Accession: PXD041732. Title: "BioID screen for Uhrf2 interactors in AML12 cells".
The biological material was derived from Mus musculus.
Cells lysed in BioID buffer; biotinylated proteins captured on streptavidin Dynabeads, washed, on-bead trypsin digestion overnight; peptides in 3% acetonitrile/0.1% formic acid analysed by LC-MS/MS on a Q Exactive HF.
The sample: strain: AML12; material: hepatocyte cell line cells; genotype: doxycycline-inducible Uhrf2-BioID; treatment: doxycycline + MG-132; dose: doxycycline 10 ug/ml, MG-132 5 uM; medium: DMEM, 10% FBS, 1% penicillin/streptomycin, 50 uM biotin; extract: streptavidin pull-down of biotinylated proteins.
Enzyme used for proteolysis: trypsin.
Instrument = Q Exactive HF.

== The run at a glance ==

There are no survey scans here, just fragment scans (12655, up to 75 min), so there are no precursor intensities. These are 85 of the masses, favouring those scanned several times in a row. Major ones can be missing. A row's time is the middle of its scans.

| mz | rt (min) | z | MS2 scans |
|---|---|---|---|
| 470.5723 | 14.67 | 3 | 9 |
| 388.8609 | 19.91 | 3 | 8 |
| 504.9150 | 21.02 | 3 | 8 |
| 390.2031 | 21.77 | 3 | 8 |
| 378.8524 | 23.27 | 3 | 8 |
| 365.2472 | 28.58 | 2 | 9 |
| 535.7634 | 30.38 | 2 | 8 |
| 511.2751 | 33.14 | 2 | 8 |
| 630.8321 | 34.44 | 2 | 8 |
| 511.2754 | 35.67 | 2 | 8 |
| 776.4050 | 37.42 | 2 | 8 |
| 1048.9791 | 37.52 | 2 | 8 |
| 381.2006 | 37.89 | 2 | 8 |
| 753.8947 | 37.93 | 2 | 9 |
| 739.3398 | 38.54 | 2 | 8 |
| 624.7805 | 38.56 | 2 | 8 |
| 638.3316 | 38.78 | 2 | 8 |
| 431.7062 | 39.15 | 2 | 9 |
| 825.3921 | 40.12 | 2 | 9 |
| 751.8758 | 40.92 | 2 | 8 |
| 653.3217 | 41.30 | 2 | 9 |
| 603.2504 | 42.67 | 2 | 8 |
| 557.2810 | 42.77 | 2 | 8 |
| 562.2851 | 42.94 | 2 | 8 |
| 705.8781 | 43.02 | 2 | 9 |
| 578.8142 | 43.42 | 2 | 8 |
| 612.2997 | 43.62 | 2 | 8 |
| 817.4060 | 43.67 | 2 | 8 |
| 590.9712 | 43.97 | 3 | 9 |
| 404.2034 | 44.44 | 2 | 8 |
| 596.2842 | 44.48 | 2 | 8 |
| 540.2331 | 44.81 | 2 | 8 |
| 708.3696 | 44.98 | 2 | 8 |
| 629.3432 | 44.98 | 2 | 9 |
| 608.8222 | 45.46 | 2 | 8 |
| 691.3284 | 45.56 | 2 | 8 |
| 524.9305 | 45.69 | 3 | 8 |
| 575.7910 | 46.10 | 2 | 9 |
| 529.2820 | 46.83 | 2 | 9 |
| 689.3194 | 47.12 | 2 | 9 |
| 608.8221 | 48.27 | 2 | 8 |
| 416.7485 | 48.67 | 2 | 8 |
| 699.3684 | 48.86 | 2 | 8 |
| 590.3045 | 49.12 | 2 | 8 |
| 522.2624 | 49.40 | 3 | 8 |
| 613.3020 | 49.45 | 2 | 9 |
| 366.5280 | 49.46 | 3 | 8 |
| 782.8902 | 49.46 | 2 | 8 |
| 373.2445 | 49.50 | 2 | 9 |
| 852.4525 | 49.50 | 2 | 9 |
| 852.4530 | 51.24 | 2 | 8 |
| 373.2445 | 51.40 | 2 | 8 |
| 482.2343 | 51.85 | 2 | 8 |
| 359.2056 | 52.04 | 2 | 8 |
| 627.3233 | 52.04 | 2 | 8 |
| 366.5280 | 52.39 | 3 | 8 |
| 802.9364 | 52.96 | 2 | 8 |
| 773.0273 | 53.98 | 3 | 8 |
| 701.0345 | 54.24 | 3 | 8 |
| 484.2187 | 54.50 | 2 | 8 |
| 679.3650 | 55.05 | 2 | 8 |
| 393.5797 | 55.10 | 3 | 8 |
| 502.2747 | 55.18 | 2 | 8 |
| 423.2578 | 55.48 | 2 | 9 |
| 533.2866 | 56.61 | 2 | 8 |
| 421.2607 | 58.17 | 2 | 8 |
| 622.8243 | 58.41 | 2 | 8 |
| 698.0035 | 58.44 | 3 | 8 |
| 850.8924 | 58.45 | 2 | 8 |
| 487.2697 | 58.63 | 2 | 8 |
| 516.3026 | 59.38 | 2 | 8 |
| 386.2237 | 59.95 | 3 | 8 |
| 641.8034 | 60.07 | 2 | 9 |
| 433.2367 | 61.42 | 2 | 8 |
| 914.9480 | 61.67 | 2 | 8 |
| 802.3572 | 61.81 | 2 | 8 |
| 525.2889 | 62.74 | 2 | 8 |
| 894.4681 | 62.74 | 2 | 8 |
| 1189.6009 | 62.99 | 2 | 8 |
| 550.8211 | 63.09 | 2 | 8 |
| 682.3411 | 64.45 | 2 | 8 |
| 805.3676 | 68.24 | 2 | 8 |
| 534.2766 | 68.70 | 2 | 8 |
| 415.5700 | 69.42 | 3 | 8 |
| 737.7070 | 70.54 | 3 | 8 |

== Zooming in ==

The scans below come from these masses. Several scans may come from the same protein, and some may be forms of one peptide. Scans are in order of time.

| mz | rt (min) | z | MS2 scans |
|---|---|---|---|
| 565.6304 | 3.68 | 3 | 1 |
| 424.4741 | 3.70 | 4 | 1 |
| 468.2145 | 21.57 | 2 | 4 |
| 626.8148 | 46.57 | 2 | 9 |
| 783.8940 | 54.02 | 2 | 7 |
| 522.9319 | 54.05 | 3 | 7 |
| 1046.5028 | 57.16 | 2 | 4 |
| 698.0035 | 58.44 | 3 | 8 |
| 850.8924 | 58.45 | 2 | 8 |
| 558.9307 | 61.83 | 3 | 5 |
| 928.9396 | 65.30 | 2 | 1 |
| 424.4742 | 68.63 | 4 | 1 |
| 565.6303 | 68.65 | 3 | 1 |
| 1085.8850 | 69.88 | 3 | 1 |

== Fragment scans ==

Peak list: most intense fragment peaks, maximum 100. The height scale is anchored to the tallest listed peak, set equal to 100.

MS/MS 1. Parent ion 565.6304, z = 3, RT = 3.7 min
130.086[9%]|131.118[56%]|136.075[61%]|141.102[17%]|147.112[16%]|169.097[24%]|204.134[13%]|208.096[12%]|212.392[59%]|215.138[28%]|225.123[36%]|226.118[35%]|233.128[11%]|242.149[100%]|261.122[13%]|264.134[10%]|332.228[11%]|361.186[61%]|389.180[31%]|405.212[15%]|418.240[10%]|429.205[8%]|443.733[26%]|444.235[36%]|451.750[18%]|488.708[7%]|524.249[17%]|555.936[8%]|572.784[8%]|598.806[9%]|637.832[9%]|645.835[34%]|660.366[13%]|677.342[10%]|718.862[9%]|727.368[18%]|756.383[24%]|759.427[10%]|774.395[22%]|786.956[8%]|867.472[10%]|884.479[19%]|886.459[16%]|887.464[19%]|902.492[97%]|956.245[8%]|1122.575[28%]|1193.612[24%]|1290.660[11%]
What each peak is: 147.112 -> y1 +K, 332.228 -> y3 +GK, 902.492 -> y8, 451.750 -> y8 2+, 1122.575 -> y10 +GY, 1193.612 -> y11 +A, 1290.660 -> y12 +P, 645.835 -> y12 2+, 727.368 -> y13 2+ +Y, 242.149 -> b2 +LQ, 405.212 -> b3 +Y, 130.086 -> y1-NH3, 884.479 -> y8-H2O, 225.123 -> b2-NH3, 141.102 -> internal-PA-CO, 169.097 -> internal-PA, 226.118 -> internal-PAG, 233.128 -> internal-YP-CO, 261.122 -> internal-YP, 389.180 -> internal-QYP, 136.075 -> Y immonium
Match: LQYPAGYPSEKEGKK
How sure: 0.99

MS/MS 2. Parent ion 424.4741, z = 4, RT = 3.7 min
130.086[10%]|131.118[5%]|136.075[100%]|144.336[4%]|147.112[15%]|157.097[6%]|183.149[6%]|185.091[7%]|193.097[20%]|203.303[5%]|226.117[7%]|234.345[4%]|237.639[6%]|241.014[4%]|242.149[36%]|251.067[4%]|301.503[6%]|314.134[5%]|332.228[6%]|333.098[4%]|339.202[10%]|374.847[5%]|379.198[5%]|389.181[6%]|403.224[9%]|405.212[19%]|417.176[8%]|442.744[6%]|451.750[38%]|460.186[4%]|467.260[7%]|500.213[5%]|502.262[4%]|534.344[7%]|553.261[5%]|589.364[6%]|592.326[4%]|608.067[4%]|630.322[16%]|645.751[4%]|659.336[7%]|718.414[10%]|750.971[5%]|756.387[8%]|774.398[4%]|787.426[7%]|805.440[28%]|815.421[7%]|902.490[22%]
Same neutral mass as scan 1, in a different charge state and at about the same time. Recurring here: scan 1's b2, b3, y1, y3, y8 and y8 2+.
What each peak is: 147.112 -> y1 +K, 332.228 -> y3 +GK, 589.364 -> y5 +KE, 718.414 -> y6 +E, 805.440 -> y7 +S, 403.224 -> y7 2+, 902.490 -> y8 +P, 451.750 -> y8 2+, 301.503 -> y8 3+, 242.149 -> b2 +LQ, 405.212 -> b3 +Y, 502.262 -> b4 +P, 630.322 -> b6 +AG, 130.086 -> y1-NH3, 787.426 -> y7-H2O, 442.744 -> y8-H2O 2+, 157.097 -> internal-PS-CO, 185.091 -> internal-PS, 226.117 -> internal-PAG, 314.134 -> internal-PSE, 389.181 -> internal-QYP, 136.075 -> Y immonium
Match: LQYPAGYPSEKEGKK
How sure: 0.99

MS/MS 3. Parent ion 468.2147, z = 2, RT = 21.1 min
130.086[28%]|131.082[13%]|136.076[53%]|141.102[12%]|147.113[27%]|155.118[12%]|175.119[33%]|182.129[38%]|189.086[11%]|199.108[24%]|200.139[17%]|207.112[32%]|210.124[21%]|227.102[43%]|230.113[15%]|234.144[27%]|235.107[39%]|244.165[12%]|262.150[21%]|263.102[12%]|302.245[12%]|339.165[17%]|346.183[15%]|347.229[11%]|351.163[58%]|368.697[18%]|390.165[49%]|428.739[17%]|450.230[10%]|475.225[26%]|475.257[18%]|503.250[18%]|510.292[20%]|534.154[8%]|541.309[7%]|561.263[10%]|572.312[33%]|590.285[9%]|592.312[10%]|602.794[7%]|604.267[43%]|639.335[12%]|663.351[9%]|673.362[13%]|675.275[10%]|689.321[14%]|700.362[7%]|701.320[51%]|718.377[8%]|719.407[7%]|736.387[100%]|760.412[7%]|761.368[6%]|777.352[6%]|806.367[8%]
What each peak is: 175.119 -> y1 +R, 346.183 -> y3 +GN, 475.225 -> y4 +E, 604.267 -> y5 +E, 701.320 -> y6 +P, 351.163 -> y6 2+, 235.107 -> b2 +YA, 207.112 -> a2, 136.076 -> Y immonium
Match: YAPEEGNR
How sure: 0.99

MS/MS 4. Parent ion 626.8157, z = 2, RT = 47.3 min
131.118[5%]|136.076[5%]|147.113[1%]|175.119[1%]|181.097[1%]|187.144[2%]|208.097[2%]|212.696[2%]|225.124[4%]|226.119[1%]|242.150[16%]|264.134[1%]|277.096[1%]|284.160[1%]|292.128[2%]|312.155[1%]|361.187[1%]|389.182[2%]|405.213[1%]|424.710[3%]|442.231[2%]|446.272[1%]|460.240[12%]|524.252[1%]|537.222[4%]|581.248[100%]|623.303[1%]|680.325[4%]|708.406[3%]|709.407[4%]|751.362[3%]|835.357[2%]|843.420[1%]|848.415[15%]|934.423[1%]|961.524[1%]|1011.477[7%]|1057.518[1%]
Compared with scan 2, the neutral mass is about 442.25 Da lighter. The peaks in common include that scan's b2, b3 and y1. Moved by the same mass: scan 2's y8 to 460.240 (y4 here).
What each peak is: 147.113 -> y1 +K, 460.240 -> y4 +PSE, 623.303 -> y5 +Y, 312.155 -> y5 2+, 680.325 -> y6 +G, 751.362 -> y7 +A, 848.415 -> y8 +P, 424.710 -> y8 2+, 1011.477 -> y9 +Y, 242.150 -> b2 +LQ, 405.213 -> b3 +Y, 442.231 -> y4-H2O, 225.124 -> b2-NH3, 226.119 -> internal-PAG, 292.128 -> internal-AGY, 389.182 -> internal-QYP, 136.076 -> Y immonium
Match: LQYPAGYPSEK
How sure: 0.99

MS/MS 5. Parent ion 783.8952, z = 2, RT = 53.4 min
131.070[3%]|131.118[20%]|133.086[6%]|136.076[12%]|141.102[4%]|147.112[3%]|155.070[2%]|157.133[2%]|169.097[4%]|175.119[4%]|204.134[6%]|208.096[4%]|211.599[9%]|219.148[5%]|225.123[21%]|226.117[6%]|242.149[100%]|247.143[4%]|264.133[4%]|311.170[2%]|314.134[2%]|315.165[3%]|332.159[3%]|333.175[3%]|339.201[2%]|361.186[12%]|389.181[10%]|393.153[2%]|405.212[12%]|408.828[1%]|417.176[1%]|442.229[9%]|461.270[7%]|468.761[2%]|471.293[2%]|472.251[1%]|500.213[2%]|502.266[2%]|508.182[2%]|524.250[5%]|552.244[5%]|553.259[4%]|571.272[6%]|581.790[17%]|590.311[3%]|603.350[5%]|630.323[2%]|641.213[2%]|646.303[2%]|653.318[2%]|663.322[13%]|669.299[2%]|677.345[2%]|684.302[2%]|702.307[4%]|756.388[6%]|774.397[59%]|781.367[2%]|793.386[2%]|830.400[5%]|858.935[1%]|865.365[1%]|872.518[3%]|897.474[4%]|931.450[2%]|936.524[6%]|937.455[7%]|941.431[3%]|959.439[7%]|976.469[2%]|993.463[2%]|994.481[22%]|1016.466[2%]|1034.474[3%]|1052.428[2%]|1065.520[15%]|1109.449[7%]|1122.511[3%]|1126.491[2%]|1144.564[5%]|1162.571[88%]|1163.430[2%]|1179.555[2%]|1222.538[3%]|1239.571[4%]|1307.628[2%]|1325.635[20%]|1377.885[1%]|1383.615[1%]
Compared with scan 2, the neutral mass is about 128.09 Da lighter. Shared peaks include that scan's b2, b3, b4, b6 and y1. Moved by the same mass: that scan's y3 to 204.134 (y2 here), y5 to 461.270 (y4 here), y6 to 590.311 (y5 here), y7 to 677.345 (y6 here), y8 to 774.397 (y7 here).
What each peak is: 147.112 -> y1 +K, 204.134 -> y2 +G, 333.175 -> y3 +E, 461.270 -> y4 +K, 590.311 -> y5 +E, 677.345 -> y6 +S, 774.397 -> y7 +P, 937.455 -> y8 +Y, 994.481 -> y9 +G, 1065.520 -> y10 +A, 1162.571 -> y11 +P, 581.790 -> y11 2+, 1325.635 -> y12 +Y, 663.322 -> y12 2+, 242.149 -> b2 +LQ, 405.212 -> b3 +Y, 502.266 -> b4 +P, 630.323 -> b6 +AG, 793.386 -> b7 +Y, 315.165 -> y3-H2O, 756.388 -> y7-H2O, 976.469 -> y9-H2O, 1144.564 -> y11-H2O, 1307.628 -> y12-H2O, 225.123 -> b2-NH3, 141.102 -> internal-PA-CO, 169.097 -> internal-PA, 226.117 -> internal-PAG, 314.134 -> internal-PSE, 332.159 -> internal-YPA, 389.181 -> internal-QYP, 442.229 -> internal-PSEK, 571.272 -> internal-PSEKE, 136.076 -> Y immonium
Match: LQYPAGYPSEKEGK
How sure: 0.99

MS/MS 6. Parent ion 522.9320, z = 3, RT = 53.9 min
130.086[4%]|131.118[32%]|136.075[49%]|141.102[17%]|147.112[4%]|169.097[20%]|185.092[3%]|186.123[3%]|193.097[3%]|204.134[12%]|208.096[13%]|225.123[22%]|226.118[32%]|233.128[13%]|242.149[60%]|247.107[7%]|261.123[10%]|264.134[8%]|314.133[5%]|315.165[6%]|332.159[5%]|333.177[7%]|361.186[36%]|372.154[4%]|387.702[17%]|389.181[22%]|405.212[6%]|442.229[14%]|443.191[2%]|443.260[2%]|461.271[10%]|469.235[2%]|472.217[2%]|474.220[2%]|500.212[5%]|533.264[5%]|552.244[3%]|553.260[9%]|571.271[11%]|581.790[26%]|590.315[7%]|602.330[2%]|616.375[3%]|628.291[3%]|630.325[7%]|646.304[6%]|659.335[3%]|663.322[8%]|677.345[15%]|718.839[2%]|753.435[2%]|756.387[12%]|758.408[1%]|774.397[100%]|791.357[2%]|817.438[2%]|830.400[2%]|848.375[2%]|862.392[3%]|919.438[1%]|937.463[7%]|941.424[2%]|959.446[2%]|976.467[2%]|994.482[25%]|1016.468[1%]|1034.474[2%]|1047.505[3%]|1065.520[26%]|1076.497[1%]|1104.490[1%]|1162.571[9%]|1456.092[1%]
The same neutral mass as scan 5, in a different charge state and at about the same time. Shared peaks include that scan's y6, y7, y8, y9, y10, y11, y11 2+ and y12 2+.
What each peak is: 147.112 -> y1 +K, 204.134 -> y2 +G, 333.177 -> y3 +E, 461.271 -> y4 +K, 590.315 -> y5 +E, 677.345 -> y6 +S, 774.397 -> y7 +P, 387.702 -> y7 2+, 937.463 -> y8 +Y, 469.235 -> y8 2+, 994.482 -> y9 +G, 1065.520 -> y10 +A, 533.264 -> y10 2+, 1162.571 -> y11 +P, 581.790 -> y11 2+, 663.322 -> y12 2+ +Y, 242.149 -> b2 +LQ, 405.212 -> b3 +Y, 630.325 -> b6 +PAG, 130.086 -> y1-NH3, 186.123 -> y2-H2O, 315.165 -> y3-H2O, 443.260 -> y4-H2O, 659.335 -> y6-H2O, 756.387 -> y7-H2O, 976.467 -> y9-H2O, 1047.505 -> y10-H2O, 718.839 -> y13-NH3 2+, 225.123 -> b2-NH3, 602.330 -> a6, 141.102 -> internal-PA-CO, 169.097 -> internal-PA, 185.092 -> internal-PS, 226.118 -> internal-PAG, 233.128 -> internal-YP-CO, 261.123 -> internal-YP, 314.133 -> internal-PSE, 332.159 -> internal-YPA, 389.181 -> internal-QYP, 442.229 -> internal-PSEK, 474.220 -> internal-SEKE, 571.271 -> internal-PSEKE, 628.291 -> internal-PSEKEG, 136.075 -> Y immonium
Match: LQYPAGYPSEKEGK
How sure: 0.99

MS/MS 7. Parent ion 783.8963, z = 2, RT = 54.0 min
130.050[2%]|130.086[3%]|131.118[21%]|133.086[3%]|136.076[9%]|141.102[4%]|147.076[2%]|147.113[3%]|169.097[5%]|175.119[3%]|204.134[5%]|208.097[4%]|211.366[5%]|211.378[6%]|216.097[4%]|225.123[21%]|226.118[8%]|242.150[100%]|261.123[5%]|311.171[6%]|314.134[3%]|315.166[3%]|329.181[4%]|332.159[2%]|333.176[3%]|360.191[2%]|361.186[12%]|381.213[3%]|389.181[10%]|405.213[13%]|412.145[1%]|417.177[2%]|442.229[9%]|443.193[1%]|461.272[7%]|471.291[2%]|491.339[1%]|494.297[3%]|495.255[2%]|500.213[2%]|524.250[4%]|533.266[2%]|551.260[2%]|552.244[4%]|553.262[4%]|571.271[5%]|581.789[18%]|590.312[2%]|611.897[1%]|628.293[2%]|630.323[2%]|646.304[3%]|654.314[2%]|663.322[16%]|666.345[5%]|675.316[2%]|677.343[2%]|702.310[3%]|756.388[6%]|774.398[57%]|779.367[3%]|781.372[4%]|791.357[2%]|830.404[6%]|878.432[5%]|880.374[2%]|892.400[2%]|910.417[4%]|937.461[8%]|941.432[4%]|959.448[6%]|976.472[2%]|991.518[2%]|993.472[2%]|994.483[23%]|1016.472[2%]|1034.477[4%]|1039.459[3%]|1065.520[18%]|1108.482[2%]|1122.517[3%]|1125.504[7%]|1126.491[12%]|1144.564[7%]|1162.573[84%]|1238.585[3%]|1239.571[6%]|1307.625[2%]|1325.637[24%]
Same precursor as scan 5. The peaks in common include that scan's y7, y8, y9, y10, y11, y11 2+, y12 and y12 2+.
What each peak is: 147.113 -> y1 +K, 204.134 -> y2 +G, 333.176 -> y3 +E, 461.272 -> y4 +K, 590.312 -> y5 +E, 677.343 -> y6 +S, 774.398 -> y7 +P, 937.461 -> y8 +Y, 994.483 -> y9 +G, 1065.520 -> y10 +A, 533.266 -> y10 2+, 1162.573 -> y11 +P, 581.789 -> y11 2+, 1325.637 -> y12 +Y, 663.322 -> y12 2+, 242.150 -> b2 +LQ, 405.213 -> b3 +Y, 630.323 -> b6 +PAG, 130.086 -> y1-NH3, 315.166 -> y3-H2O, 756.388 -> y7-H2O, 976.472 -> y9-H2O, 1144.564 -> y11-H2O, 1307.625 -> y12-H2O, 654.314 -> y12-H2O 2+, 225.123 -> b2-NH3, 141.102 -> internal-PA-CO, 169.097 -> internal-PA, 226.118 -> internal-PAG, 261.123 -> internal-YP, 314.134 -> internal-PSE, 332.159 -> internal-YPA, 389.181 -> internal-QYP, 442.229 -> internal-PSEK, 571.271 -> internal-PSEKE, 628.293 -> internal-PSEKEG, 136.076 -> Y immonium
Match: LQYPAGYPSEKEGK
How sure: 0.99

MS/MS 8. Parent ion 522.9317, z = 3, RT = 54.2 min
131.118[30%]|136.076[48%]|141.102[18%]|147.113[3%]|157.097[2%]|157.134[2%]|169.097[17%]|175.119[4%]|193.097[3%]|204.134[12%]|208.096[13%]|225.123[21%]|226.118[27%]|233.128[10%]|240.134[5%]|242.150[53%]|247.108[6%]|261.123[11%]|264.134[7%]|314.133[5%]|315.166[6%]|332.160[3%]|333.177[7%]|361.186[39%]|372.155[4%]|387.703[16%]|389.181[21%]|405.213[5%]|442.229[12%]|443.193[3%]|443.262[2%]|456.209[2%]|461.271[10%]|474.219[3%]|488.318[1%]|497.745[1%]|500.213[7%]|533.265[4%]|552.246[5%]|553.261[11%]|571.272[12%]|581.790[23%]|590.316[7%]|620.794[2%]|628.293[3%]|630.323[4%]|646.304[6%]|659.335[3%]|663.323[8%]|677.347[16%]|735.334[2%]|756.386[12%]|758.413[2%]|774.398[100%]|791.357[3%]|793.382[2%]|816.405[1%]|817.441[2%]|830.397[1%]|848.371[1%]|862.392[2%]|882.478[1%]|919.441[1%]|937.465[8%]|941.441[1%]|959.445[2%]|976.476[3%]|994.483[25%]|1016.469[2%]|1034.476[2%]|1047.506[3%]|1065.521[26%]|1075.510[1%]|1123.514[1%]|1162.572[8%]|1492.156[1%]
The same precursor as scan 6 and at about the same time. Recurring here: scan 6's y7 2+, y8, y9, y10, y10 2+, y11, y11 2+ and y12 2+.
What each peak is: 147.113 -> y1 +K, 204.134 -> y2 +G, 333.177 -> y3 +E, 461.271 -> y4 +K, 590.316 -> y5 +E, 677.347 -> y6 +S, 774.398 -> y7 +P, 387.703 -> y7 2+, 937.465 -> y8 +Y, 994.483 -> y9 +G, 497.745 -> y9 2+, 1065.521 -> y10 +A, 533.265 -> y10 2+, 1162.572 -> y11 +P, 581.790 -> y11 2+, 663.323 -> y12 2+ +Y, 242.150 -> b2 +LQ, 405.213 -> b3 +Y, 630.323 -> b6 +PAG, 793.382 -> b7 +Y, 315.166 -> y3-H2O, 443.262 -> y4-H2O, 659.335 -> y6-H2O, 756.386 -> y7-H2O, 976.476 -> y9-H2O, 1047.506 -> y10-H2O, 225.123 -> b2-NH3, 141.102 -> internal-PA-CO, 169.097 -> internal-PA, 226.118 -> internal-PAG, 233.128 -> internal-YP-CO, 261.123 -> internal-YP, 314.133 -> internal-PSE, 332.160 -> internal-YPA, 389.181 -> internal-QYP, 442.229 -> internal-PSEK, 474.219 -> internal-SEKE, 571.272 -> internal-PSEKE, 628.293 -> internal-PSEKEG, 136.076 -> Y immonium
Match: LQYPAGYPSEKEGK
How sure: 0.99

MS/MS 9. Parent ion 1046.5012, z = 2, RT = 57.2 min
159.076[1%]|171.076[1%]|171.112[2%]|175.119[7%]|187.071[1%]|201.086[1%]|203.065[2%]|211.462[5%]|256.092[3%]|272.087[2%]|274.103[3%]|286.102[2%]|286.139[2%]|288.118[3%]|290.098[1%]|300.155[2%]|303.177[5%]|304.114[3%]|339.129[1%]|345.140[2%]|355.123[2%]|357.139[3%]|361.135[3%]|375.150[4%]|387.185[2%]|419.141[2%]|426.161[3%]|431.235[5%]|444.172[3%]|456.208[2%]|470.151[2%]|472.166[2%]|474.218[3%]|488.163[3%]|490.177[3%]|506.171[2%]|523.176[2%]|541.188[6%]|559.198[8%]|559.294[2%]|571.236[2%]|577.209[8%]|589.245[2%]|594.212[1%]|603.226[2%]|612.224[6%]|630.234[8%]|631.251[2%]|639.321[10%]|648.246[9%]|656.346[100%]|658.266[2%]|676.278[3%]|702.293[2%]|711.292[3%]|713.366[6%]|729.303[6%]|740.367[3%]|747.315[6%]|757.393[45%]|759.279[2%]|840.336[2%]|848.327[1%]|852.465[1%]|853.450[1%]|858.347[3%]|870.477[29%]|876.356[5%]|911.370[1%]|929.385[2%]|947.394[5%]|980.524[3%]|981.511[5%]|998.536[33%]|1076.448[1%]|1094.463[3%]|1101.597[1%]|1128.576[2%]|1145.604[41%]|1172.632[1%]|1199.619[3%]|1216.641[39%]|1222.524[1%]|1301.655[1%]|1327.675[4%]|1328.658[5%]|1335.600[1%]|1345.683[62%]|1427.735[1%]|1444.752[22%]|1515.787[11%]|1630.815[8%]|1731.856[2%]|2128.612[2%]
What each peak is: 175.119 -> y1 +R, 303.177 -> y2 +Q, 431.235 -> y3 +Q, 559.294 -> y4 +Q, 656.346 -> y5 +P, 757.393 -> y6 +T, 870.477 -> y7 +L, 998.536 -> y8 +Q, 1145.604 -> y9 +F, 1216.641 -> y10 +A, 1345.683 -> y11 +E, 1444.752 -> y12 +V, 1515.787 -> y13 +A, 1630.815 -> y14 +D, 1731.856 -> y15 +T, 159.076 -> b2 +AS, 274.103 -> b3 +D, 361.135 -> b4 +S, 577.209 -> b6 +TD, 648.246 -> b7 +A, 747.315 -> b8 +V, 876.356 -> b9 +E, 947.394 -> b10 +A, 1094.463 -> b11 +F, 1222.524 -> b12 +Q, 1335.600 -> b13 +L, 639.321 -> y5-NH3, 740.367 -> y6-NH3, 852.465 -> y7-H2O, 853.450 -> y7-NH3, 980.524 -> y8-H2O, 981.511 -> y8-NH3, 1128.576 -> y9-NH3, 1199.619 -> y10-NH3, 1327.675 -> y11-H2O, 1328.658 -> y11-NH3, 1427.735 -> y12-NH3, 256.092 -> b3-H2O, 444.172 -> b5-H2O, 559.198 -> b6-H2O, 630.234 -> b7-H2O, 729.303 -> b8-H2O, 858.347 -> b9-H2O, 929.385 -> b10-H2O, 1076.448 -> b11-H2O, 171.112 -> internal-AV, 187.071 -> internal-DA, 201.086 -> internal-EA, 203.065 -> internal-SD, 272.087 -> internal-SDS-H2O, 286.102 -> internal-DST-H2O, 286.139 -> internal-DAV, 288.118 -> internal-TDA, 290.098 -> internal-SDS, 300.155 -> internal-AVE, 304.114 -> internal-DST, 375.150 -> internal-STDA, 387.185 -> internal-TDAV, 419.141 -> internal-DSTD
Match: ASDSTDAVEAFQLTPQQQR
How sure: 0.99

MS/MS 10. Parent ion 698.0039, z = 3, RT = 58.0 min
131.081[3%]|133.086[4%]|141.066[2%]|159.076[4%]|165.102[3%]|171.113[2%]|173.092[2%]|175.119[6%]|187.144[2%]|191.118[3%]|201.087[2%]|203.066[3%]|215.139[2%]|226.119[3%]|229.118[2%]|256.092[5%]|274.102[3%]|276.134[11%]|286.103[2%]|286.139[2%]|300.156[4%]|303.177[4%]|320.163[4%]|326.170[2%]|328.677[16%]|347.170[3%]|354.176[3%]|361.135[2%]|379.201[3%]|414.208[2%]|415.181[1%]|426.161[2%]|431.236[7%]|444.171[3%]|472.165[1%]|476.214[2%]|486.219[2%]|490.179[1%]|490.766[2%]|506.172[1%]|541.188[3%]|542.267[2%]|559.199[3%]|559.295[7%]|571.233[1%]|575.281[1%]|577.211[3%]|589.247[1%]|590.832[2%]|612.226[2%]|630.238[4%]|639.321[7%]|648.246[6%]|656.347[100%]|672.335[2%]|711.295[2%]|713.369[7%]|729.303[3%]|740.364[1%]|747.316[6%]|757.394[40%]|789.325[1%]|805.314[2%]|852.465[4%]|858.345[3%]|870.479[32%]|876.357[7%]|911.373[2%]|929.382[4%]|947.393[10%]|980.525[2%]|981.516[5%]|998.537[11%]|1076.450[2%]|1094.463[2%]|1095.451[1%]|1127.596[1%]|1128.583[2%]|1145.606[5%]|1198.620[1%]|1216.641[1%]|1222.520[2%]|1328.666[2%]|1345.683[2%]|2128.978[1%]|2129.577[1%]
Same neutral mass as scan 9, at another charge. Shared peaks include scan 9's y4, y5, y6, y7, y8, y9, y10 and y11.
What each peak is: 175.119 -> y1 +R, 303.177 -> y2 +Q, 431.236 -> y3 +Q, 559.295 -> y4 +Q, 656.347 -> y5 +P, 328.677 -> y5 2+, 757.394 -> y6 +T, 379.201 -> y6 2+, 870.479 -> y7 +L, 998.537 -> y8 +Q, 1145.606 -> y9 +F, 1216.641 -> y10 +A, 1345.683 -> y11 +E, 159.076 -> b2 +AS, 274.102 -> b3 +D, 361.135 -> b4 +S, 577.211 -> b6 +TD, 648.246 -> b7 +A, 747.316 -> b8 +V, 876.357 -> b9 +E, 947.393 -> b10 +A, 1094.463 -> b11 +F, 1222.520 -> b12 +Q, 414.208 -> y3-NH3, 542.267 -> y4-NH3, 639.321 -> y5-NH3, 320.163 -> y5-NH3 2+, 740.364 -> y6-NH3, 852.465 -> y7-H2O, 980.525 -> y8-H2O, 981.516 -> y8-NH3, 490.766 -> y8-H2O 2+, 1127.596 -> y9-H2O, 1128.583 -> y9-NH3, 1328.666 -> y11-NH3, 141.066 -> b2-H2O, 256.092 -> b3-H2O, 444.171 -> b5-H2O, 559.199 -> b6-H2O, 630.238 -> b7-H2O, 729.303 -> b8-H2O, 858.345 -> b9-H2O, 929.382 -> b10-H2O, 1076.450 -> b11-H2O, 131.081 -> a2, 171.113 -> internal-AV, 173.092 -> internal-EA-CO, 187.144 -> internal-LT-CO, 201.087 -> internal-EA, 203.066 -> internal-SD, 215.139 -> internal-LT, 226.119 -> internal-PQ, 229.118 -> internal-VE, 276.134 -> internal-FQ, 286.139 -> internal-DAV, 300.156 -> internal-AVE, 347.170 -> internal-AFQ, 354.176 -> internal-PQQ, 415.181 -> internal-DAVE, 476.214 -> internal-EAFQ
Match: ASDSTDAVEAFQLTPQQQR
How sure: 0.99

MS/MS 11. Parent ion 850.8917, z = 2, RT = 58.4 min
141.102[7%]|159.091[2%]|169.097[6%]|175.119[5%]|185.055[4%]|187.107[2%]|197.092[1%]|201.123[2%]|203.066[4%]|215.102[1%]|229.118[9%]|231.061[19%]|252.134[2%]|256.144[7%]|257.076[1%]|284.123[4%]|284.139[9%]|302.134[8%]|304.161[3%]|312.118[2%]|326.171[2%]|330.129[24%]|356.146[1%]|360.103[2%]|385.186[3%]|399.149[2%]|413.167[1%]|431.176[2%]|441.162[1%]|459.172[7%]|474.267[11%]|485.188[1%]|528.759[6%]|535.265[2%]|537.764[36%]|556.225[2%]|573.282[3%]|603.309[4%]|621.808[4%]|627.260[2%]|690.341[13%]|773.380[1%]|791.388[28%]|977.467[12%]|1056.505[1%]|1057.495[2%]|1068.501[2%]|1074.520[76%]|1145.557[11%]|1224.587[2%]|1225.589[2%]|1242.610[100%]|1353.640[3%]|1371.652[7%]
What each peak is: 175.119 -> y1 +R, 304.161 -> y2 +E, 474.267 -> y4 +GI, 603.309 -> y5 +E, 690.341 -> y6 +S, 791.388 -> y7 +T, 977.467 -> y8 +W, 1074.520 -> y9 +P, 537.764 -> y9 2+, 1145.557 -> y10 +A, 573.282 -> y10 2+, 1242.610 -> y11 +P, 621.808 -> y11 2+, 1371.652 -> y12 +E, 231.061 -> b2 +DD, 330.129 -> b3 +V, 459.172 -> b4 +E, 556.225 -> b5 +P, 627.260 -> b6 +A, 773.380 -> y7-H2O, 1056.505 -> y9-H2O, 1057.495 -> y9-NH3, 528.759 -> y9-H2O 2+, 1225.589 -> y11-NH3, 1353.640 -> y12-H2O, 312.118 -> b3-H2O, 441.162 -> b4-H2O, 203.066 -> a2, 302.134 -> a3, 431.176 -> a4, 141.102 -> internal-PA-CO, 169.097 -> internal-PA, 187.107 -> internal-DV-CO, 201.123 -> internal-VE-CO, 215.102 -> internal-DV, 229.118 -> internal-VE, 256.144 -> internal-PW-CO, 284.139 -> internal-PW, 326.171 -> internal-VEP, 385.186 -> internal-PWT, 159.091 -> W immonium
Match: DDVEPAPWTSEGIER
How sure: 0.99

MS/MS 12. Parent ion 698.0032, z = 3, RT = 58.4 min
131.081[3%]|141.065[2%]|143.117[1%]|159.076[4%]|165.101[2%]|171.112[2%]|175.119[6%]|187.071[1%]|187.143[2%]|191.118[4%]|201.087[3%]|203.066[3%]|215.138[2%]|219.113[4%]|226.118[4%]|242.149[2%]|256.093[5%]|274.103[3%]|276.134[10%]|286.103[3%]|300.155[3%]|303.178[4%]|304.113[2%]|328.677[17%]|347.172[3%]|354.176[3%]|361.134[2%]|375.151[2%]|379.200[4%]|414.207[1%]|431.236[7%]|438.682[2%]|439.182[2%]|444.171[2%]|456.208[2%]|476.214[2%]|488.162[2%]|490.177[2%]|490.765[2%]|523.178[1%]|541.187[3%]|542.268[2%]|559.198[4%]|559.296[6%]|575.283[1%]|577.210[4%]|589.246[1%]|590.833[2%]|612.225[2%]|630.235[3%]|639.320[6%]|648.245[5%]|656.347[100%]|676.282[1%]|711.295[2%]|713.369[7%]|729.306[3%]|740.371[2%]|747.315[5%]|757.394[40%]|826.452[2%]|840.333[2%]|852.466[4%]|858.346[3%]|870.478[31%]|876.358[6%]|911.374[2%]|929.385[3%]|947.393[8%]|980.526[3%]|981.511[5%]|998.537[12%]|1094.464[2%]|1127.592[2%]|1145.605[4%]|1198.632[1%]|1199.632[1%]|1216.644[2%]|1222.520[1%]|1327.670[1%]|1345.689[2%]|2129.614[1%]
The same neutral mass as scan 9, in a different charge state. Shared peaks include scan 9's y4, y5, y6, y7, y8, y9, y10 and y11.
What each peak is: 175.119 -> y1 +R, 303.178 -> y2 +Q, 431.236 -> y3 +Q, 559.296 -> y4 +Q, 656.347 -> y5 +P, 328.677 -> y5 2+, 757.394 -> y6 +T, 379.200 -> y6 2+, 870.478 -> y7 +L, 998.537 -> y8 +Q, 1145.605 -> y9 +F, 1216.644 -> y10 +A, 1345.689 -> y11 +E, 159.076 -> b2 +AS, 274.103 -> b3 +D, 361.134 -> b4 +S, 577.210 -> b6 +TD, 648.245 -> b7 +A, 747.315 -> b8 +V, 876.358 -> b9 +E, 947.393 -> b10 +A, 1094.464 -> b11 +F, 1222.520 -> b12 +Q, 414.207 -> y3-NH3, 542.268 -> y4-NH3, 639.320 -> y5-NH3, 740.371 -> y6-NH3, 852.466 -> y7-H2O, 980.526 -> y8-H2O, 981.511 -> y8-NH3, 490.765 -> y8-H2O 2+, 1127.592 -> y9-H2O, 1198.632 -> y10-H2O, 1327.670 -> y11-H2O, 141.065 -> b2-H2O, 256.093 -> b3-H2O, 444.171 -> b5-H2O, 559.198 -> b6-H2O, 630.235 -> b7-H2O, 729.306 -> b8-H2O, 858.346 -> b9-H2O, 929.385 -> b10-H2O, 131.081 -> a2, 143.117 -> internal-AV-CO, 171.112 -> internal-AV, 187.071 -> internal-DA, 187.143 -> internal-LT-CO, 191.118 -> internal-AF-CO, 201.087 -> internal-EA, 203.066 -> internal-SD, 215.138 -> internal-LT, 219.113 -> internal-AF, 226.118 -> internal-PQ, 242.149 -> internal-QL, 276.134 -> internal-FQ, 286.103 -> internal-DST-H2O, 300.155 -> internal-AVE, 304.113 -> internal-DST, 347.172 -> internal-AFQ, 354.176 -> internal-PQQ, 375.151 -> internal-STDA, 476.214 -> internal-EAFQ, 1199.632 -> y10-H2O isotope
Match: ASDSTDAVEAFQLTPQQQR
How sure: 0.99

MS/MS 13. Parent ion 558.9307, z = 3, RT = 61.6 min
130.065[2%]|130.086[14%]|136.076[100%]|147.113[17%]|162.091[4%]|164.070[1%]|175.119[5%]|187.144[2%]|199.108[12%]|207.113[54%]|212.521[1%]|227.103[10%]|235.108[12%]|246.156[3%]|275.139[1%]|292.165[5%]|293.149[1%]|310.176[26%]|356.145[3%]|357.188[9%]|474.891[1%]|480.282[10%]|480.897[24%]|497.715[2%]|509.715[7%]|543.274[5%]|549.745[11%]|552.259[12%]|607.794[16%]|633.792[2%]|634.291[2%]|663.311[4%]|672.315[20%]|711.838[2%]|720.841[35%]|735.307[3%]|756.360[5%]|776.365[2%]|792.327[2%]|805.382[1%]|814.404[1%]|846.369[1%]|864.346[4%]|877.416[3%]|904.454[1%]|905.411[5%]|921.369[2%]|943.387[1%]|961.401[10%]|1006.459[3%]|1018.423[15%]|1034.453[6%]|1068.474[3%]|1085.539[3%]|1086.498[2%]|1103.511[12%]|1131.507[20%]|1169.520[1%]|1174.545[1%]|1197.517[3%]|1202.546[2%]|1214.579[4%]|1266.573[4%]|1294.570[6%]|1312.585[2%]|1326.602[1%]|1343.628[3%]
Compared with scan 3, this peptide measures about 739.36 Da heavier. Recurring here: that scan's b2. Shifted by that mass, divided by the ion's charge: scan 3's y3 to 1085.539 (y9 here), y4 to 1214.579 (y10 here), y5 to 1343.628 (y11 here), y6 2+ to 720.841 (y12 2+ here).
What each peak is: 147.113 -> y1 +K, 310.176 -> y2 +Y, 480.282 -> y4 +GI, 1085.539 -> y9, 543.274 -> y9 2+, 1214.579 -> y10 +E, 607.794 -> y10 2+, 1343.628 -> y11 +E, 672.315 -> y11 2+, 720.841 -> y12 2+ +P, 480.897 -> y12 3+, 756.360 -> y13 2+ +A, 235.108 -> b2 +YA, 130.086 -> y1-NH3, 292.165 -> y2-H2O, 293.149 -> y2-NH3, 1326.602 -> y11-NH3, 663.311 -> y11-H2O 2+, 711.838 -> y12-H2O 2+, 207.113 -> a2, 199.108 -> internal-PE-CO, 227.103 -> internal-PE, 356.145 -> internal-PEE, 136.076 -> Y immonium
Match: YAPEEGNRYDGIYK
How sure: 0.99

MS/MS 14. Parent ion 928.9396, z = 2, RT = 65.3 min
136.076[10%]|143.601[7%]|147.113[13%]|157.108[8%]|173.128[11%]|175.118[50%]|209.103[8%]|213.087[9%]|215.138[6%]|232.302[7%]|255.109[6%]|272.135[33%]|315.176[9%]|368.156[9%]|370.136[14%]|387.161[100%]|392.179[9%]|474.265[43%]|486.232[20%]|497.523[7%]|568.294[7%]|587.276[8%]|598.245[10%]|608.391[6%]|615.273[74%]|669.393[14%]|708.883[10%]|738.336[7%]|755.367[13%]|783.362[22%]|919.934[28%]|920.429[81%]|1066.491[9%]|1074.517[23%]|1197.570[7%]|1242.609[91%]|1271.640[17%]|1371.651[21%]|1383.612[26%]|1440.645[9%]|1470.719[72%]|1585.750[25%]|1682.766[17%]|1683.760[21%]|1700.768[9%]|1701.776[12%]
Against scan 11, the neutral mass is about 156.10 Da heavier. Shared peaks include that scan's y1, y4, y9, y11 and y12. Moved by the same mass: that scan's b2 to 387.161 (b3 here), b3 to 486.232 (b4 here), b4 to 615.273 (b5 here), b6 to 783.362 (b7 here).
What each peak is: 175.118 -> y1 +R, 474.265 -> y4 +GIE, 1074.517 -> y9, 1242.609 -> y11 +PA, 1371.651 -> y12 +E, 1470.719 -> y13 +V, 1585.750 -> y14 +D, 1700.768 -> y15 +D, 272.135 -> b2 +RD, 387.161 -> b3 +D, 486.232 -> b4 +V, 615.273 -> b5 +E, 783.362 -> b7 +PA, 1066.491 -> b9 +PW, 1383.612 -> b12 +TSE, 1440.645 -> b13 +G, 1682.766 -> b15 +IE, 157.108 -> y1-H2O, 1683.760 -> y15-NH3, 255.109 -> b2-NH3, 370.136 -> b3-NH3, 598.245 -> b5-NH3, 587.276 -> a5, 755.367 -> a7, 919.934 -> precursor-H2O 2+, 920.429 -> precursor-NH3 2+, 1701.776 -> y15 isotope
Match: RDDVEPAPWTSEGIER
How sure: 0.99

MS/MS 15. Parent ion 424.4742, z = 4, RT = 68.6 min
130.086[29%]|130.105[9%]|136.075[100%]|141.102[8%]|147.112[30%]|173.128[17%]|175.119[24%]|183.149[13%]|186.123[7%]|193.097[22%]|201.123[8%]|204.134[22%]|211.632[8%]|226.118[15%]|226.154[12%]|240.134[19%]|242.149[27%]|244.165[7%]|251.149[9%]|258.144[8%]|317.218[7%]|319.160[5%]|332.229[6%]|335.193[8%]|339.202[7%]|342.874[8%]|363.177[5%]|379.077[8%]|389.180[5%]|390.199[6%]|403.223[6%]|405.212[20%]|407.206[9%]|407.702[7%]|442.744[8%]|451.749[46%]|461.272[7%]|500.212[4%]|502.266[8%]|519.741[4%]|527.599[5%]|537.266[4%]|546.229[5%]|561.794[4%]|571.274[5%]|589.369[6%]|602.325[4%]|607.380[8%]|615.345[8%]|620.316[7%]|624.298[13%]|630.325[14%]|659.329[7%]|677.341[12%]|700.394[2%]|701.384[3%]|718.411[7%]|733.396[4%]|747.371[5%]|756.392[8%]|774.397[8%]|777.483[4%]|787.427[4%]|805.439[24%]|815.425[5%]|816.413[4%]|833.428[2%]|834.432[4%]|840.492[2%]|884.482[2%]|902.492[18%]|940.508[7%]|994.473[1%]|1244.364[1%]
The same precursor as scan 2, but 65 min later. The peaks in common include that scan's y1, y3, y5, y6, y7, y7 2+, y8 and y8 2+.
What each peak is: 147.112 -> y1 +K, 332.229 -> y3 +GK, 461.272 -> y4 +E, 589.369 -> y5 +K, 718.411 -> y6 +E, 805.439 -> y7 +S, 403.223 -> y7 2+, 902.492 -> y8 +P, 451.749 -> y8 2+, 561.794 -> y10 2+ +GY, 242.149 -> b2 +LQ, 405.212 -> b3 +Y, 502.266 -> b4 +P, 630.325 -> b6 +AG, 130.086 -> y1-NH3, 700.394 -> y6-H2O, 701.384 -> y6-NH3, 787.427 -> y7-H2O, 884.482 -> y8-H2O, 442.744 -> y8-H2O 2+, 602.325 -> a6, 186.123 -> internal-GK, 226.118 -> internal-PAG, 240.134 -> internal-EK-H2O, 258.144 -> internal-EK, 389.180 -> internal-QYP, 571.274 -> internal-PSEKE, 136.075 -> Y immonium
Match: LQYPAGYPSEKEGKK
How sure: 0.98

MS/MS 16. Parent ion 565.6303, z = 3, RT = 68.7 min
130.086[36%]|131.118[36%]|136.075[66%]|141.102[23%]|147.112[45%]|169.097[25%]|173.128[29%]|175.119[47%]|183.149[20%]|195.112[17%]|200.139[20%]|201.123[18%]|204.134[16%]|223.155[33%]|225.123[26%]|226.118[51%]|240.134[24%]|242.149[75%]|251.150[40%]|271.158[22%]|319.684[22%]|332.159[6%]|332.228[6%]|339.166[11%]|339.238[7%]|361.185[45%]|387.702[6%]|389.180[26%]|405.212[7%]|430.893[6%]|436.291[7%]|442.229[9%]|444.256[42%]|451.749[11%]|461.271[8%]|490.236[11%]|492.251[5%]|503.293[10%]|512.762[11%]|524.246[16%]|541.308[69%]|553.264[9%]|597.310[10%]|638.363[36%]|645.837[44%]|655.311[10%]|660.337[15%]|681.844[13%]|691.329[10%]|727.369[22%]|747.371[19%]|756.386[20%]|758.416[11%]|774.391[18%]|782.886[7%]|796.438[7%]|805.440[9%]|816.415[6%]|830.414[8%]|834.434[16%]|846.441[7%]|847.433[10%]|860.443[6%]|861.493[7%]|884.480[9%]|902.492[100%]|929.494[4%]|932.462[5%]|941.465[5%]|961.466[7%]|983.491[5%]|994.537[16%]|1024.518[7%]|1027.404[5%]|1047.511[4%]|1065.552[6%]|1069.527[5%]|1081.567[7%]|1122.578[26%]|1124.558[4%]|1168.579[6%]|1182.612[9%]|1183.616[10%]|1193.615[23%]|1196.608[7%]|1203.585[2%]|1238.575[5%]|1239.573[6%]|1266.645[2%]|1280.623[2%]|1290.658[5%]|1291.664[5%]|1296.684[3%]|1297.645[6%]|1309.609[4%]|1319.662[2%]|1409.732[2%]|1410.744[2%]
The same precursor as scan 1, but 65 min later. Shared peaks include that scan's y3, y8, y8 2+, y10, y11, y12, y12 2+ and y13 2+.
What each peak is: 147.112 -> y1 +K, 332.228 -> y3 +GK, 461.271 -> y4 +E, 805.440 -> y7 +SEK, 902.492 -> y8 +P, 451.749 -> y8 2+, 1065.552 -> y9 +Y, 1122.578 -> y10 +G, 1193.615 -> y11 +A, 597.310 -> y11 2+, 1290.658 -> y12 +P, 645.837 -> y12 2+, 430.893 -> y12 3+, 727.369 -> y13 2+ +Y, 242.149 -> b2 +LQ, 405.212 -> b3 +Y, 130.086 -> y1-NH3, 884.480 -> y8-H2O, 782.886 -> y14-NH3 2+, 225.123 -> b2-NH3, 226.118 -> internal-PAG, 332.159 -> internal-YPA, 389.180 -> internal-QYP, 442.229 -> internal-PSEK, 136.075 -> Y immonium, 1291.664 -> y12 isotope
Match: LQYPAGYPSEKEGKK
How sure: 0.99
Another precursor seems to contribute: KALAAGGYDVEKNNSR/3 at m/z 564.96, with 175.119 -> y1, 200.139 -> b2, 490.236 -> y4, 747.371 -> y6, 846.441 -> y7, 847.433 -> b9, 961.466 -> y8, 1238.575 -> y11, 1309.609 -> y12

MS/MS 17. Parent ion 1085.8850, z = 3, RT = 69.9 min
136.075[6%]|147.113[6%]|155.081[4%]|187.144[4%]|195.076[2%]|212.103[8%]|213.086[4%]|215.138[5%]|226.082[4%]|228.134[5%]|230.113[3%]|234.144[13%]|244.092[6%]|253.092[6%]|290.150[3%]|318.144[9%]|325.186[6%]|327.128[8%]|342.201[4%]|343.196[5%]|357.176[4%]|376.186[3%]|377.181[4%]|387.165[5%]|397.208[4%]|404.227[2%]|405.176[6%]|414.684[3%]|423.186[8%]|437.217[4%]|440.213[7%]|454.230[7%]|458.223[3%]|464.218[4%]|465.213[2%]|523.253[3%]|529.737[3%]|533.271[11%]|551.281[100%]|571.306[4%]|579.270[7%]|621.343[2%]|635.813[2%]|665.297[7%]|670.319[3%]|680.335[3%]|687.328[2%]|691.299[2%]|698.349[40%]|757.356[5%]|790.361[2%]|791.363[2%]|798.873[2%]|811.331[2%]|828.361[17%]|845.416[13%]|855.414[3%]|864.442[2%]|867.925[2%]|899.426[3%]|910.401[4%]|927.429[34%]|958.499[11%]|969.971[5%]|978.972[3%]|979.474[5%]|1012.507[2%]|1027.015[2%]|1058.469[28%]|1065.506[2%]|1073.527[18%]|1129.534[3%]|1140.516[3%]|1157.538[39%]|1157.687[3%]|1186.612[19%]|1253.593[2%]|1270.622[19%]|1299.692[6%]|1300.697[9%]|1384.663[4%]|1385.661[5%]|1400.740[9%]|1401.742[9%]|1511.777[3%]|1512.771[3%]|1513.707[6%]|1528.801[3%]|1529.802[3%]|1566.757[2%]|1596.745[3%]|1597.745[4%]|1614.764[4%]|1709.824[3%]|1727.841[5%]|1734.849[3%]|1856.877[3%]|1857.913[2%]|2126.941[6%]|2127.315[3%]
What each peak is: 147.113 -> y1 +K, 234.144 -> y2 +S, 397.208 -> y3 +Y, 454.230 -> y4 +G, 551.281 -> y5 +P, 698.349 -> y6 +F, 845.416 -> y7 +F, 958.499 -> y8 +L, 1073.527 -> y9 +D, 1186.612 -> y10 +L, 1299.692 -> y11 +L, 1400.740 -> y12 +T, 1528.801 -> y13 +Q, 253.092 -> b2 +HD, 212.103 -> b4 2+ +LG, 665.297 -> b6 +QN, 828.361 -> b7 +Y, 414.684 -> b7 2+, 927.429 -> b8 +V, 464.218 -> b8 2+, 1058.469 -> b9 +M, 529.737 -> b9 2+, 1157.538 -> b10 +V, 579.270 -> b10 2+, 1270.622 -> b11 +L, 635.813 -> b11 2+, 1384.663 -> b12 +N, 1513.707 -> b13 +E, 757.356 -> b13 2+, 1614.764 -> b14 +T, 1727.841 -> b15 +L, 978.972 -> b17 2+ +QT, 533.271 -> y5-H2O, 680.335 -> y6-H2O, 811.331 -> b7-NH3, 910.401 -> b8-NH3, 1140.516 -> b10-NH3, 1253.593 -> b11-NH3, 1596.745 -> b14-H2O, 798.873 -> b14-H2O 2+, 1709.824 -> b15-H2O, 855.414 -> b15-H2O 2+, 969.971 -> b17-H2O 2+, 155.081 -> internal-PG, 187.144 -> internal-TL-CO, 215.138 -> internal-TL, 226.082 -> internal-NE-H2O, 228.134 -> internal-LN, 230.113 -> internal-QT, 244.092 -> internal-NE, 318.144 -> internal-PGY, 325.186 -> internal-TLQ-H2O, 342.201 -> internal-LLD, 343.196 -> internal-TLQ, 357.176 -> internal-LNE, 376.186 -> internal-DLF, 377.181 -> internal-NYV, 405.176 -> internal-PGYS, 458.223 -> internal-LNET, 465.213 -> internal-FPGY, 523.253 -> internal-DLFF, 136.075 -> Y immonium, 979.474 -> b17 2+ isotope, 1300.697 -> y11 isotope, 1385.661 -> b12 isotope, 1401.742 -> y12 isotope, 1529.802 -> y13 isotope, 1597.745 -> b14-H2O isotope
Match: HDLGQNYVMVLNETLQTLLDLFFPGYSK
How sure: 0.99

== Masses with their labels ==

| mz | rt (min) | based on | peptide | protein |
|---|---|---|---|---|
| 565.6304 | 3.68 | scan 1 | LQYPAGYPSEKEGKK | Uhrf2 |
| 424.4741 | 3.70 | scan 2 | LQYPAGYPSEKEGKK | Uhrf2 |
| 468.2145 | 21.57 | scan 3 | YAPEEGNR | Uhrf2 |
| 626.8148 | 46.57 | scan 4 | LQYPAGYPSEK | Uhrf2 |
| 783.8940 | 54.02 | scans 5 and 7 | LQYPAGYPSEKEGK | Uhrf2 |
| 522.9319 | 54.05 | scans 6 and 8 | LQYPAGYPSEKEGK | Uhrf2 |
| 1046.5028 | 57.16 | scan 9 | ASDSTDAVEAFQLTPQQQR | Uhrf2 |
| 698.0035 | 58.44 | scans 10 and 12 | ASDSTDAVEAFQLTPQQQR | Uhrf2 |
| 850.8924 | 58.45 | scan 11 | DDVEPAPWTSEGIER | Uhrf2 |
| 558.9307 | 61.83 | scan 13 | YAPEEGNRYDGIYK | Uhrf2 |
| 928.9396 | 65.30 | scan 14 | RDDVEPAPWTSEGIER | Uhrf2 |
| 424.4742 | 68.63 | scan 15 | LQYPAGYPSEKEGKK | Uhrf2 |
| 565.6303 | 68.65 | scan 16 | LQYPAGYPSEKEGKK | Uhrf2 |
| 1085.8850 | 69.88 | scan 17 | HDLGQNYVMVLNETLQTLLDLFFPGYSK | Uhrf2 |

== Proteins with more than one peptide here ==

- Scans 1, 2, 3, 4, 5, 6, 7, 8, 9, 10, 11, 12, 13, 14, 15, 16 and 17: 9 peptides of E3 ubiquitin-protein ligase UHRF2 (Uhrf2, Q7TMI3). These scans cover residues 577-590, 613-628, 636-650, 681-699 and 774-801 of its 803 residues.